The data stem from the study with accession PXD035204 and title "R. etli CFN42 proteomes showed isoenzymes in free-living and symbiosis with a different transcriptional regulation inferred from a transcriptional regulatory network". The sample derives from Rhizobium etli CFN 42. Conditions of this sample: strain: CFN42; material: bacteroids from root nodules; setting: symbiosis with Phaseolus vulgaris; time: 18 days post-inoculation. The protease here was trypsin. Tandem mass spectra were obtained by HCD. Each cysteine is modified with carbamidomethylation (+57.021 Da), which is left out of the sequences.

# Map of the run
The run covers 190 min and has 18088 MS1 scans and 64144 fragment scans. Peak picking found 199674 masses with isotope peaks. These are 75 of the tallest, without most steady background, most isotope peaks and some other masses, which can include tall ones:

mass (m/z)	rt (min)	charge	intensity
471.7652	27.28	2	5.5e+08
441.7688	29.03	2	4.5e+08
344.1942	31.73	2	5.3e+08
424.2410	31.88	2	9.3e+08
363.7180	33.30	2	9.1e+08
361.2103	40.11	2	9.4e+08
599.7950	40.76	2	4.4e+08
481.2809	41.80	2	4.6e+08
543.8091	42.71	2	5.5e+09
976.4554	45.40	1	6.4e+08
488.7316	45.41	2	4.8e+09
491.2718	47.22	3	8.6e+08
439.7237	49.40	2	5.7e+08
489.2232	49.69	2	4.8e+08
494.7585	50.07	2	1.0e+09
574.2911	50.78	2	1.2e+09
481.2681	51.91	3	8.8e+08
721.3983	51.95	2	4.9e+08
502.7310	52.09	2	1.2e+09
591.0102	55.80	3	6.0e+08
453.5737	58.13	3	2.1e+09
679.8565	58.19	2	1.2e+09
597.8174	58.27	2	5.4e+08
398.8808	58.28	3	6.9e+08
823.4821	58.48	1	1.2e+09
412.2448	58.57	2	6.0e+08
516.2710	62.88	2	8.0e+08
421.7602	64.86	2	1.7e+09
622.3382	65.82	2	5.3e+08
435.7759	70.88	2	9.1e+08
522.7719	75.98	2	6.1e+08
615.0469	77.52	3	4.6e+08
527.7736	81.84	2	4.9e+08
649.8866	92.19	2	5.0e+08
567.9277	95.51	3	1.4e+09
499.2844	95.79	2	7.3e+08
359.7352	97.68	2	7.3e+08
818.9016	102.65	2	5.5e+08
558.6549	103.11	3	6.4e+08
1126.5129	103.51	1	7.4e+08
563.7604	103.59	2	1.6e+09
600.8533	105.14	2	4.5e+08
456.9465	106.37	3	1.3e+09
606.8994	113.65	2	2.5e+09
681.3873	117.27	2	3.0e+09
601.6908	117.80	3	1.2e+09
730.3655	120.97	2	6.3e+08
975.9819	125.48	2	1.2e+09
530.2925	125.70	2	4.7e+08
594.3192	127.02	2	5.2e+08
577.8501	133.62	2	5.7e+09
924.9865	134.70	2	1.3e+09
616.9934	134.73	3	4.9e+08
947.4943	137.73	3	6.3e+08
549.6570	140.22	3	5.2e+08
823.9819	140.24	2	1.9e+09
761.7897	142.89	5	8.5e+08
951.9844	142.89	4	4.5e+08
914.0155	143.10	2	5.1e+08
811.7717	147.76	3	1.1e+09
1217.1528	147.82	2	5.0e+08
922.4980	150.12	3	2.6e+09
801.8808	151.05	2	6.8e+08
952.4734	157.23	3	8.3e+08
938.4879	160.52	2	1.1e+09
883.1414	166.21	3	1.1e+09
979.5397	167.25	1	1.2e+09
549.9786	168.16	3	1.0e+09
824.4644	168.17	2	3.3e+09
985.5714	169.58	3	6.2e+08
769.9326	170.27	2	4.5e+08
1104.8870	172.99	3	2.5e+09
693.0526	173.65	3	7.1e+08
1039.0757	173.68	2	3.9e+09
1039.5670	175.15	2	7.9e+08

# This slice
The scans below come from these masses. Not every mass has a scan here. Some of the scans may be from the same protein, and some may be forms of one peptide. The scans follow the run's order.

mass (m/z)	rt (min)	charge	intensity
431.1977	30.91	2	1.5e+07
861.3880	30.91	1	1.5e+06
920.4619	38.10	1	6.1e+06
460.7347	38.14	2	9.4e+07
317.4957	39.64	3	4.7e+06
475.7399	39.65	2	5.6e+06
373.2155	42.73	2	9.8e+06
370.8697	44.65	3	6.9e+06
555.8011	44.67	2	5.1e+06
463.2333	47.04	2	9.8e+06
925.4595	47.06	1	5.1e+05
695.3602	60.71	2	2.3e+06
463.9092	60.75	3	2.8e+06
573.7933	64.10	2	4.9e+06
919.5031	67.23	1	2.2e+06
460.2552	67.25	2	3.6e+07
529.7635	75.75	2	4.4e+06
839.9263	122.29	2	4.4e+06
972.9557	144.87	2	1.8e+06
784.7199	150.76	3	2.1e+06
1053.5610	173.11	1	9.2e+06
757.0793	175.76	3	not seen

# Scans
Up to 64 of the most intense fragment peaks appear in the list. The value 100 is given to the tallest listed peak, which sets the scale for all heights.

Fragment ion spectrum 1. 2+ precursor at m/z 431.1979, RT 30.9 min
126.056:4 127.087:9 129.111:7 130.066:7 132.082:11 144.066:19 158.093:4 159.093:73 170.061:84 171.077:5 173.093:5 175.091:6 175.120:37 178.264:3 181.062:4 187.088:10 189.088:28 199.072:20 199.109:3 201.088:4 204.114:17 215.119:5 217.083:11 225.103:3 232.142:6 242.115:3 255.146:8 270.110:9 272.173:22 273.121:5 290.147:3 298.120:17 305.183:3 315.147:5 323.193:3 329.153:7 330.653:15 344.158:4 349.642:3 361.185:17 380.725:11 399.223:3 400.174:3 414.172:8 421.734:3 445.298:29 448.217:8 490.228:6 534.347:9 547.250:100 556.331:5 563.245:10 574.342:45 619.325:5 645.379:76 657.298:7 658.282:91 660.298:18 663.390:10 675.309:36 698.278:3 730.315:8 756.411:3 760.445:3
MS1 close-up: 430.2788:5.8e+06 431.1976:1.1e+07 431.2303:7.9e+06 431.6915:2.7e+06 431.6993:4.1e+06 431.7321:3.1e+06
Sequence: WQGEADR
Assignment confidence: 99%
From: Hypothetical conserved protein (RHE_CH00398, Q2KD66)
Ions assigned: y5 (547.250); y6-NH3 (658.282); imm W (159.093); y1 (175.120); y6 (675.309); b2-NH3 (298.120); y3 (361.185); y6-H2O (657.298); y6-H2O++ (329.153); y4 (490.228); int EA-CO (173.093); y2-NH3 (273.121); b2 (315.147); y3-NH3 (344.158); int EA (201.088); y1-NH3 (158.093); y2 (290.147)

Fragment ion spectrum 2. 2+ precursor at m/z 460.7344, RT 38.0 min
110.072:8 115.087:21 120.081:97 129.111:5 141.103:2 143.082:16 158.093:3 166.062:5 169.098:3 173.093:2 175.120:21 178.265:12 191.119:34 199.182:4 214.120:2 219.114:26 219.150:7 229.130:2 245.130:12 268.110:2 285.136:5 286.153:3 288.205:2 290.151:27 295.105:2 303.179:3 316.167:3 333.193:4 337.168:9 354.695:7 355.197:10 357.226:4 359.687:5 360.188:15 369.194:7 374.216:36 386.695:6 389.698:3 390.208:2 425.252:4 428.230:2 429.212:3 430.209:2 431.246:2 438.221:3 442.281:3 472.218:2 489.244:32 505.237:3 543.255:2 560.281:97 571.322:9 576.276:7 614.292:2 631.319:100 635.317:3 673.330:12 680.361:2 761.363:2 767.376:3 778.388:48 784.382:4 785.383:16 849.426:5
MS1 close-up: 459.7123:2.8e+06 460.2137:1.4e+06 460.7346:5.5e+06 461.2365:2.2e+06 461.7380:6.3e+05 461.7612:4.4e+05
Sequence: AAFAADAQR
Assignment confidence: 99%
From: Glucose-6-phosphate isomerase (pgi, Q2KCY8)
Ions assigned: y6 (631.319); imm F (120.081); y5 (560.281); y7 (778.388); y3 (374.216); int AF-CO (191.119); y4 (489.244); b3 (290.151); int AF (219.114); y1 (175.120); a2 (115.087); b2 (143.082); y8 (849.426); y2-NH3 (286.153); y1-NH3 (158.093); y2 (303.179); y6++ (316.167); y7++ (389.698); y4-NH3 (472.218); y5-NH3 (543.255); y6-NH3 (614.292); y7-NH3 (761.363)

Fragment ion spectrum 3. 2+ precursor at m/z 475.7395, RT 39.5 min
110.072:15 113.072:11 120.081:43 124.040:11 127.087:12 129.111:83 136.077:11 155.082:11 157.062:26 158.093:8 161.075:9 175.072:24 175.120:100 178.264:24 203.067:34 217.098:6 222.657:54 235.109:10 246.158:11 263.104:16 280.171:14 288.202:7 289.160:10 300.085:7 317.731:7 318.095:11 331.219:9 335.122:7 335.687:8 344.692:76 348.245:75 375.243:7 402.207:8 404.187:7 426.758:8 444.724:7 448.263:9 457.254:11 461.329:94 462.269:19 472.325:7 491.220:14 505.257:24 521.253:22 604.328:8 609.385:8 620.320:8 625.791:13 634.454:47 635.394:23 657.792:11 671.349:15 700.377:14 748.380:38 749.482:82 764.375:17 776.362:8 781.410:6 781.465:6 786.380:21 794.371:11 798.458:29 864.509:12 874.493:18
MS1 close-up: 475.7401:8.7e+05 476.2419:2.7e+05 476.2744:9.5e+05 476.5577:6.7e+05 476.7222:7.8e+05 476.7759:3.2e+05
Sequence: FDEDLRR
Assignment confidence: 99%
From: Glutathione reductase (gor, Q2K7M9)
Ions assigned: y1 (175.120); y5++ (344.692); imm F (120.081); y6-NH3 (786.380); b2 (263.104); y5-NH3 (671.349); y4++ (280.171); a2 (235.109); y2 (331.219); y6++ (402.207); y1-NH3 (158.093); b6 (776.362); y5-H2O++ (335.687)

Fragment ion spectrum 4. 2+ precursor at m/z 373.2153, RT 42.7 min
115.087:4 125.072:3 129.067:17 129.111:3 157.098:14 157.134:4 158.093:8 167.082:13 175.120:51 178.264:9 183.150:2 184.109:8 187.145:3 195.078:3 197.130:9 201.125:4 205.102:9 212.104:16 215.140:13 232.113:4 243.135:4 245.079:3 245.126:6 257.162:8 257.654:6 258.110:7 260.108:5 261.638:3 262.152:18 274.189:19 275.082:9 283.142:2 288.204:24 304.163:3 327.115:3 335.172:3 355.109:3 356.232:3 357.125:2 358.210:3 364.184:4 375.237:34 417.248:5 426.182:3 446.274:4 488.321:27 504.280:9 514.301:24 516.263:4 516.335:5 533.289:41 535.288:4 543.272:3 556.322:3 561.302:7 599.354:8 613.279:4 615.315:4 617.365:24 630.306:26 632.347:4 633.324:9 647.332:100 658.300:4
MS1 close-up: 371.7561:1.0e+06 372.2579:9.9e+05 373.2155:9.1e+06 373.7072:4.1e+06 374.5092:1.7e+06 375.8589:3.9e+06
Sequence: GAEILSR
Assignment confidence: 85%
From: Glutathione reductase (gor, Q2K7M9)
Ions assigned: y1 (175.120); y3 (375.237); y4 (488.321); y5 (617.365); y2 (262.152); b2 (129.067); y5-H2O (599.354); y1-NH3 (158.093); b3 (258.110); y2-NH3 (245.126); y3-NH3 (358.210)

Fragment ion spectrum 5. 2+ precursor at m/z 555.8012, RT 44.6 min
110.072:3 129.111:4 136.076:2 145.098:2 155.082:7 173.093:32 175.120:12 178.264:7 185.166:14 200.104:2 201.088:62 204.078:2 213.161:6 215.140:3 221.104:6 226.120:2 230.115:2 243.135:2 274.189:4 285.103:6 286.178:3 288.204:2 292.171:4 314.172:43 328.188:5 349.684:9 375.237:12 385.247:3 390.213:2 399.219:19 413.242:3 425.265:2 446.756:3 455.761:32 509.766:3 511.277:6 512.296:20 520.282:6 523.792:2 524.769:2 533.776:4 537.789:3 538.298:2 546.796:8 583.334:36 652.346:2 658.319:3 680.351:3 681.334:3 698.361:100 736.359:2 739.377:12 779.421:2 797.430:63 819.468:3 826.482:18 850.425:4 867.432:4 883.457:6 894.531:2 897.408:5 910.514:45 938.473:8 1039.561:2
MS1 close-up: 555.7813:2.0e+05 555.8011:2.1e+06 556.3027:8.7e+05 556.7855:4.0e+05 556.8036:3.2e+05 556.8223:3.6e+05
Sequence: AELVDAHTVR
Assignment confidence: 99%
From: Glutathione reductase (gor, Q2K7M9)
Ions assigned: y6 (698.361); y7 (797.430); b2 (201.088); y8 (910.514); b3 (314.172); y5 (583.334); a2 (173.093); y8++ (455.761); y4 (512.296); y7++ (399.219); int LV-CO (185.166); y1 (175.120); y3 (375.237); y6++ (349.684); precursor-H2O++ (546.796); y9-H2O++ (511.277); y9++ (520.282); int LV (213.161); int LVD (328.188); y5++ (292.171); y2 (274.189); a4 (385.247); b4 (413.242); int EL-CO (215.140); y6-H2O (680.351); y8-H2O++ (446.756); a3 (286.178); y6-NH3 (681.334); imm H (110.072); int EL (243.135); y9 (1039.561); y7-H2O++ (390.213); y7-H2O (779.421); b7 (736.359)

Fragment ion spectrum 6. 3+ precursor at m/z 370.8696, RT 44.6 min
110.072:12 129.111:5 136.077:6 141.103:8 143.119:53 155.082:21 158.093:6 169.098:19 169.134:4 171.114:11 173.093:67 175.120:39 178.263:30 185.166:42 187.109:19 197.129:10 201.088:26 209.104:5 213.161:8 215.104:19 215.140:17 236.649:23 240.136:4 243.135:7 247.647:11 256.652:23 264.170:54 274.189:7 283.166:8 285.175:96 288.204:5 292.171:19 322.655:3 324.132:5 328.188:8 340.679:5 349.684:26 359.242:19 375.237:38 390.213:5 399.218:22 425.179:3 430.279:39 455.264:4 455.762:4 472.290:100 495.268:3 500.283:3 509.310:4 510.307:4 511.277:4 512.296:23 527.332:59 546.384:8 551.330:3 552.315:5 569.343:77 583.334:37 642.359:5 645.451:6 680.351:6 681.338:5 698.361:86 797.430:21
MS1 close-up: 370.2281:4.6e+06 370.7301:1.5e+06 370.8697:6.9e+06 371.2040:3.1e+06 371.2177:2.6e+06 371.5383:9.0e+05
The same neutral mass as scan 5, in a different charge state and at about the same time. The peaks in common include scan 5's y4, y5, y5++, y6, y6++, y7, y7++ and y8++.
Sequence: AELVDAHTVR
Assignment confidence: 99%
From: Glutathione reductase (gor, Q2K7M9)
Ions assigned: y6 (698.361); a2 (173.093); y1 (175.120); y3 (375.237); y5 (583.334); y6++ (349.684); b2 (201.088); y4++ (256.652); y4 (512.296); y7++ (399.218); y7 (797.430); y5++ (292.171); imm H (110.072); y4-H2O++ (247.647); y5-H2O++ (283.166); int LVD (328.188); y2 (274.189); y1-NH3 (158.093); y6-H2O (680.351); y7-H2O++ (390.213); int DAH (324.132); y6-H2O++ (340.679); y6-NH3 (681.338); y8++ (455.762); y9-H2O++ (511.277); int DAHT (425.179); y4-NH3 (495.268)

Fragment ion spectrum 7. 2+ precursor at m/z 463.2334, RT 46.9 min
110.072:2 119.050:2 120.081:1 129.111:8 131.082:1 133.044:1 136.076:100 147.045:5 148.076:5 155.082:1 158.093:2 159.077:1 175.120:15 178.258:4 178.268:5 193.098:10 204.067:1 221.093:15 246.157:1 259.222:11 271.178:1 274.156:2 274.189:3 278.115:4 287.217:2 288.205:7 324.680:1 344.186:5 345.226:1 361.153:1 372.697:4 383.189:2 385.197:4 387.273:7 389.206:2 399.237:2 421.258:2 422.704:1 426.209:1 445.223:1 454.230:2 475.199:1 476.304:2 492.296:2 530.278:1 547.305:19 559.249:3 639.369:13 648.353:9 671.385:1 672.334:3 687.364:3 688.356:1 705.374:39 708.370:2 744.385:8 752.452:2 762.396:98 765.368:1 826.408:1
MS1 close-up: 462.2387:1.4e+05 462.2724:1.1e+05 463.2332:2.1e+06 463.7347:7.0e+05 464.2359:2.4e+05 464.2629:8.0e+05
Sequence: YGGTCVIR
Assignment confidence: 99%
From: Glutathione reductase (gor, Q2K7M9)
Ions assigned: imm Y (136.076); y7 (762.396); y6 (705.374); y4 (547.305); y1 (175.120); b2 (221.093); a2 (193.098); y5 (648.353); y7-H2O (744.385); y3 (387.273); y2 (288.205); y6-H2O++ (344.186); b3 (278.115); y7-H2O++ (372.697); y6-H2O (687.364); y4++ (274.156); y1-NH3 (158.093); precursor-H2O++ (454.230); y2-NH3 (271.178); imm C(cam) (133.044); b4-H2O (361.153); int GT (159.077); int GT-CO (131.082); y4-NH3 (530.278); y5++ (324.680)

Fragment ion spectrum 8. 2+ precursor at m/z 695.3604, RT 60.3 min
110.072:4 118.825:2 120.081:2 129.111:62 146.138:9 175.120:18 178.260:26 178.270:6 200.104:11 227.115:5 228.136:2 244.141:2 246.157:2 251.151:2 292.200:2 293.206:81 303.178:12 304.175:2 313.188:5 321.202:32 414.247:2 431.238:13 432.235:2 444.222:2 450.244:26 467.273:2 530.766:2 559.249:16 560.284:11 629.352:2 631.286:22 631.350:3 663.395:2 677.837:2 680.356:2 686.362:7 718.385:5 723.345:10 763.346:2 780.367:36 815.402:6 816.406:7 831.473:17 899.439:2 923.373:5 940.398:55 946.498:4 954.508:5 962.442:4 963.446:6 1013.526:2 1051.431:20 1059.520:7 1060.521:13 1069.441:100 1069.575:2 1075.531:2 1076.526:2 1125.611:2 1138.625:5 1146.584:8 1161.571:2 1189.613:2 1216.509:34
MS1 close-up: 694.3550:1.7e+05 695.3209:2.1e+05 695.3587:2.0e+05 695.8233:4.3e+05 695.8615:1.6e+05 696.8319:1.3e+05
Sequence: SRAEDIAGQLSSR
Assignment confidence: 90%
From: Hypothetical conserved protein (RHE_CH00398, Q2KD66)
Ions assigned: y1 (175.120); y8 (831.473); b5 (559.249); y11 (1146.584); precursor-H2O++ (686.362); y7 (718.385); b2-NH3 (227.115); y9 (946.498); b4 (444.222); b2 (244.141)
Probably mixed in: AQLLM(ox)GQESPAAR, 2+, precursor 694.36. Ions: b2 (200.104); y2 (246.157); b3 (313.188); y4 (414.247); y8 (815.402); y9 (962.442); y10 (1075.531)

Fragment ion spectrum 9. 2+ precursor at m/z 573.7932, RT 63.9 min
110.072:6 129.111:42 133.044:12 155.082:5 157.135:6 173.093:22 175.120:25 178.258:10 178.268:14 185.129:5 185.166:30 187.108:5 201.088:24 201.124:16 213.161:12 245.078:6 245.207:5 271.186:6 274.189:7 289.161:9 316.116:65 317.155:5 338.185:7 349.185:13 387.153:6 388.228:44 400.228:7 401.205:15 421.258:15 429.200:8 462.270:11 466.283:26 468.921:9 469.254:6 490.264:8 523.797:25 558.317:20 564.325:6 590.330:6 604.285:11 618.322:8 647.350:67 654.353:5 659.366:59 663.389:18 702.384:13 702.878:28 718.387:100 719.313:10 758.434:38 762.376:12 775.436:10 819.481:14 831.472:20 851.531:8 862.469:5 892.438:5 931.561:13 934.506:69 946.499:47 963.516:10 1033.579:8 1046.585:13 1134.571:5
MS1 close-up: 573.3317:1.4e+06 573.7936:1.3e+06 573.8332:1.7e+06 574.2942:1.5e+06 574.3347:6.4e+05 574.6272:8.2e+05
Against scan 8, this peptide measures about 243.13 Da lighter. Recurring here: that scan's y1, y7, y8 and y9. Shifted by that mass: scan 8's b4 to 201.088 (b2 here), b5 to 316.116 (b3 here).
Sequence: AEDIAGQLSSR
Assignment confidence: 99%
From: Hypothetical conserved protein (RHE_CH00398, Q2KD66)
Ions assigned: y7 (718.387); y6 (647.350); b3 (316.116); y9 (946.499); y1 (175.120); b2 (201.088); a2 (173.093); y8 (831.472); a4 (401.205); y3 (349.185); y4 (462.270); b4 (429.200); y5 (590.330)

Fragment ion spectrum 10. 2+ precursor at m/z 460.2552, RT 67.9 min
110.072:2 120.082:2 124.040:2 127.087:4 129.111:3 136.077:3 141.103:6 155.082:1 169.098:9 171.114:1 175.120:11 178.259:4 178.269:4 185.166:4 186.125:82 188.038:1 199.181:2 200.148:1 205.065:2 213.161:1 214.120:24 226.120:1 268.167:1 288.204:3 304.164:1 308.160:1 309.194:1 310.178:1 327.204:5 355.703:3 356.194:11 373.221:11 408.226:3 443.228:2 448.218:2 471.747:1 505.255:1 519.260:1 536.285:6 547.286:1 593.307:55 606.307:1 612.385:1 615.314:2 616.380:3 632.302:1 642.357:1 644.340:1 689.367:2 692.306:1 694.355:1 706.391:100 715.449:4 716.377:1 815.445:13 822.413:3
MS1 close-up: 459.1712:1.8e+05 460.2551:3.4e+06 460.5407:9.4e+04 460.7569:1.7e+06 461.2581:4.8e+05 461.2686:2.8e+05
Sequence: NVLGYPTR
Assignment confidence: 99%
From: Glucose-6-phosphate isomerase (pgi, Q2KCY8)
Ions assigned: y6 (706.391); a2 (186.125); y5 (593.307); b2 (214.120); y1 (175.120); y3 (373.221); y3-NH3 (356.194); y4 (536.285); b3 (327.204); int VL-CO (185.166); imm Y (136.077); y6-NH3 (689.367); b5 (547.286); b6 (644.340); b3-H2O (309.194); int VL (213.161); b3-NH3 (310.178); y4-NH3 (519.260); int LG (171.114)

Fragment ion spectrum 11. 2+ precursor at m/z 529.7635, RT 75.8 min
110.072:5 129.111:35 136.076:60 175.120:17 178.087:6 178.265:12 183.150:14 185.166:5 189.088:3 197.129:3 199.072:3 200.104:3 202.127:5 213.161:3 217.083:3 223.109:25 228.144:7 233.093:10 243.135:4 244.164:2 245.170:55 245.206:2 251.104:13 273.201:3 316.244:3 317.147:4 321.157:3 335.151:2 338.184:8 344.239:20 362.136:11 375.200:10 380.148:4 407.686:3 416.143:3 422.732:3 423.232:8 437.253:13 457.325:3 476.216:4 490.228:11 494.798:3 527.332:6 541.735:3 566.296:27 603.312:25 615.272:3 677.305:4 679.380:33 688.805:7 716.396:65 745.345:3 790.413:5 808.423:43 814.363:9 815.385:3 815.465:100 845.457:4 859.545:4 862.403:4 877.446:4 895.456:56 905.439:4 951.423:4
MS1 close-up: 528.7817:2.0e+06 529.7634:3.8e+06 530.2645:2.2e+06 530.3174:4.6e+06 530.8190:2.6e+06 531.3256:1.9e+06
Sequence: YSELEVYR
Assignment confidence: 99%
From: Glutathione reductase (gor, Q2K7M9)
Ions assigned: imm Y (136.076); y7 (895.456); y6 (808.423); y5 (679.380); y4 (566.296); a2 (223.109); y1 (175.120); y3 (437.253); b2 (251.104); b3-H2O (362.136); b2-H2O (233.093); y2 (338.184); y6-H2O (790.413); y7-H2O (877.446); b3 (380.148); y2-NH3 (321.157)

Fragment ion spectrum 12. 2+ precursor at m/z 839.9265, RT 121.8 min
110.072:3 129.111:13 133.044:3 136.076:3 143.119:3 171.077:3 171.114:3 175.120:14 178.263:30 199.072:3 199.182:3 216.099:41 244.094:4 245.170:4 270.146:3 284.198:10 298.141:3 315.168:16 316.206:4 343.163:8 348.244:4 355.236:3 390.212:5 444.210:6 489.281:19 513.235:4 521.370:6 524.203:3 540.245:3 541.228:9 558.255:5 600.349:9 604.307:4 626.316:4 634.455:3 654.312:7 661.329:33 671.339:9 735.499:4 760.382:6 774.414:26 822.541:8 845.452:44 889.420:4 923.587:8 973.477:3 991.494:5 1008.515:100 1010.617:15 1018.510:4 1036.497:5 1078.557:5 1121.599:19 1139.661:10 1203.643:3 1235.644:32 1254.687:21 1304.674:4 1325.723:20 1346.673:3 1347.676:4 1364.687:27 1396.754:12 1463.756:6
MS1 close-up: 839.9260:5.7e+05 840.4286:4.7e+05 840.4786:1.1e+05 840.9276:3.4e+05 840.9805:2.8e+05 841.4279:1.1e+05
Sequence: TNVENIYALGDVTNR
Assignment confidence: 99%
From: Glutathione reductase (gor, Q2K7M9)
Ions assigned: y9 (1008.515); y8 (845.452); b2 (216.099); y6 (661.329); y11 (1235.644); y12 (1364.687); y7 (774.414); y4 (489.281); y10 (1121.599); b3 (315.168); y1 (175.120); b6 (671.339); b5-NH3 (541.228); int NVE (343.163); b6-NH3 (654.312); y13 (1463.756); b4 (444.210); y3 (390.212); y9-NH3 (991.494); b5 (558.255); y12-H2O isotope (1347.676); y5 (604.307); int EN (244.094); imm Y (136.076); b3-NH3 (298.141); int LG-CO (143.119); int LG (171.114); b5-H2O (540.245); b2-NH3 (199.072); y12-H2O (1346.673)

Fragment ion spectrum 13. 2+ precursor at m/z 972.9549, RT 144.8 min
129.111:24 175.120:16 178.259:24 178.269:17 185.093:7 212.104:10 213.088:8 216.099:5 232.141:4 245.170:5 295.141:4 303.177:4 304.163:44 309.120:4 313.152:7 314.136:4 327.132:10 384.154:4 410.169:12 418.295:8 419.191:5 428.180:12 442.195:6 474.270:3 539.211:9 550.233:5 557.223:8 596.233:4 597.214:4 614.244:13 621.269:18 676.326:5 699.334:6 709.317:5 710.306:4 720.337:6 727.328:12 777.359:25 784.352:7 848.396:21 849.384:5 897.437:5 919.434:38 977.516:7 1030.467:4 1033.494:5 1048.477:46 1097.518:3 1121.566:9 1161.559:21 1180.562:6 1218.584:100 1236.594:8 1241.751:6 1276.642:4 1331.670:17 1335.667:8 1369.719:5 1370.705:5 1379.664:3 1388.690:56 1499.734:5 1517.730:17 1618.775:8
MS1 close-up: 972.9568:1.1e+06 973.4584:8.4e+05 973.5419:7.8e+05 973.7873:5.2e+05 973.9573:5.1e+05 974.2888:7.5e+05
Sequence: DPNTEGLGLEAAGVAMDER
Assignment confidence: 99%
From: Glutathione reductase (gor, Q2K7M9)
Ions assigned: y12 (1218.584); y14 (1388.690); y10 (1048.477); y2 (304.163); y9 (919.434); y7 (777.359); y11 (1161.559); y8 (848.396); y5 (621.269); y13 (1331.670); y15 (1517.730); y1 (175.120); b6 (614.244); b4-H2O (410.169); b4 (428.180); b7 (727.328); int PN (212.104); b3 (327.132); b5-H2O (539.211); b2 (213.088); b5 (557.223); y16 (1618.775); int PNT (313.152); a2 (185.093); b8 (784.352); y6 (720.337); int PNTE (442.195); a7 (699.334); y15-H2O (1499.734); y4 (550.233); int NT (216.099); b9 (897.437); y3 (419.191); b7-H2O (709.317); b6-NH3 (597.214); b6-H2O (596.233); y10-H2O (1030.467); b7-NH3 (710.306); int PNT-H2O (295.141); b3-H2O (309.120); b11 (1097.518)

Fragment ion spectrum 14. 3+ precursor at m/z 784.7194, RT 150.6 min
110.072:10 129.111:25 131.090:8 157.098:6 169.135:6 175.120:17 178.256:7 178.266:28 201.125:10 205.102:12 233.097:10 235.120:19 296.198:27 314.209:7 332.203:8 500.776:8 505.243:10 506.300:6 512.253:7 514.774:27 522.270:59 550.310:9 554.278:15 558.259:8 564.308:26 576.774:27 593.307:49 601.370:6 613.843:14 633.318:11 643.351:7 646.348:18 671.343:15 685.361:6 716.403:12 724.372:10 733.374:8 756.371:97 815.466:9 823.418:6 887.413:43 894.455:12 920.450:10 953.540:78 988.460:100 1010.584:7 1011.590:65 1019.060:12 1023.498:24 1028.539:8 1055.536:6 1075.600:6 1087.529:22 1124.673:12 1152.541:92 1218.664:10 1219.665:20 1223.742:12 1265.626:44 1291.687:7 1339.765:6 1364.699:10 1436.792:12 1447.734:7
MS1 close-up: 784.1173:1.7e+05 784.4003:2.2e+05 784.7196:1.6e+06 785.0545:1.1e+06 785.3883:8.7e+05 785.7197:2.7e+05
Sequence: TMALHPTAAEELVTMYAPSYR
Assignment confidence: 99%
From: Glutathione reductase (gor, Q2K7M9)
Ions assigned: y8 (988.460); y6 (756.371); b11 (1152.541); y4 (522.270); y5 (593.307); b12 (1265.626); y7 (887.413); int LVT-H2O (296.198); b11++ (576.774); b10 (1023.498); y9 (1087.529); int HP (235.120); y1 (175.120); b5 (554.278); b9 (894.455); a2 (205.102); b12++ (633.318); b14-H2O++ (724.372); int VT (201.125); y4-NH3 (505.243); b13 (1364.699); b2 (233.097); imm H (110.072); b14++ (733.374); int LVT (314.209); b10++ (512.253); b14-H2O (1447.734); b8 (823.418)

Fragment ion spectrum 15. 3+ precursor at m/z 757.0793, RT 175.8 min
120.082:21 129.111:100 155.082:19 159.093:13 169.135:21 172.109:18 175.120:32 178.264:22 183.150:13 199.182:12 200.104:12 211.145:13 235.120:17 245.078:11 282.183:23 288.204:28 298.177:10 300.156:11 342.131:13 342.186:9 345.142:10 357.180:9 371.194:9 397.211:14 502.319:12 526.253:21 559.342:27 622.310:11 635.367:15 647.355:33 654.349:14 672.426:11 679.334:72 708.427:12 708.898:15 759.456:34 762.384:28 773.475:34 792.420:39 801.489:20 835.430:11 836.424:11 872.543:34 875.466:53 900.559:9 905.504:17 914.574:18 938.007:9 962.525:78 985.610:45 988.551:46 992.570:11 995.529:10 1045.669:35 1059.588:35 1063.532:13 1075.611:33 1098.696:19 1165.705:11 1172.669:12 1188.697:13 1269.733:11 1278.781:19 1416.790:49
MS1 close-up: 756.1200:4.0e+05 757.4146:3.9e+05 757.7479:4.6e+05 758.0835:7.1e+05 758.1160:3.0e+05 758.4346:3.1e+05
Sequence: QAPVTENLPMLLGLIGFYHR
Assignment confidence: 99%
From: Glucose-6-phosphate isomerase (pgi, Q2KCY8)
Ions assigned: y8 (962.525); y5 (679.334); y12 (1416.790); y6 (792.420); y9 (1075.611); y1 (175.120); imm F (120.082); a2 (172.109); y7 (905.504); y12++ (708.898); int PVTENL (654.349); b10-H2O (1063.532); y10 (1188.697); b2 (200.104); b8-H2O (835.430); y4 (622.310); b8-NH3 (836.424); int TEN (345.142); int PVT (298.177); int ENL (357.180); int LPM (342.186)

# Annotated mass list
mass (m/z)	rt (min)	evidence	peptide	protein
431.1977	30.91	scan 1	WQGEADR	Hypothetical conserved protein (Q2KD66)
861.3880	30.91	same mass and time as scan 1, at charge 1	WQGEADR	Hypothetical conserved protein (Q2KD66)
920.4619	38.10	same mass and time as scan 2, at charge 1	AAFAADAQR	pgi
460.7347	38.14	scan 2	AAFAADAQR	pgi
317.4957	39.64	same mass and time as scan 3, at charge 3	FDEDLRR	gor
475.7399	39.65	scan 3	FDEDLRR	gor
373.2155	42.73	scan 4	GAEILSR	gor
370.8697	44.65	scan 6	AELVDAHTVR	gor
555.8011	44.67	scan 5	AELVDAHTVR	gor
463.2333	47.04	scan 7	YGGTCVIR	gor
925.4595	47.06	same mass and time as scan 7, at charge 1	YGGTCVIR	gor
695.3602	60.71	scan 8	SRAEDIAGQLSSR	Hypothetical conserved protein (Q2KD66)
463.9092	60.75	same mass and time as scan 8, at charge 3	SRAEDIAGQLSSR	Hypothetical conserved protein (Q2KD66)
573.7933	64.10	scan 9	AEDIAGQLSSR	Hypothetical conserved protein (Q2KD66)
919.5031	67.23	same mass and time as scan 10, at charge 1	NVLGYPTR	pgi
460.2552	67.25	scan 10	NVLGYPTR	pgi
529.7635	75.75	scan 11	YSELEVYR	gor
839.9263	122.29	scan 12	TNVENIYALGDVTNR	gor
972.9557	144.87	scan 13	DPNTEGLGLEAAGVAMDER	gor
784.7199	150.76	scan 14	TMALHPTAAEELVTMYAPSYR	gor
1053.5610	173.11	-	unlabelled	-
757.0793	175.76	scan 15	QAPVTENLPMLLGLIGFYHR	pgi

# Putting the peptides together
- Scans 1, 8 and 9: 3 peptides of Hypothetical conserved protein (RHE_CH00398, Q2KD66). These scans cover residues 89-95 and 98-110 of its 110 residues.
- Scans 2, 10 and 15: 3 peptides of Glucose-6-phosphate isomerase (pgi, Q2KCY8). These scans cover residues 22-30 and 297-324 of its 541 residues.
- Scans 3, 4, 5, 6, 7, 11, 12, 13 and 14: 8 peptides of Glutathione reductase (gor, Q2K7M9). These scans cover residues 39-46, 115-124, 202-215, 266-284, 295-309, 364-371 and 434-454 of its 461 residues.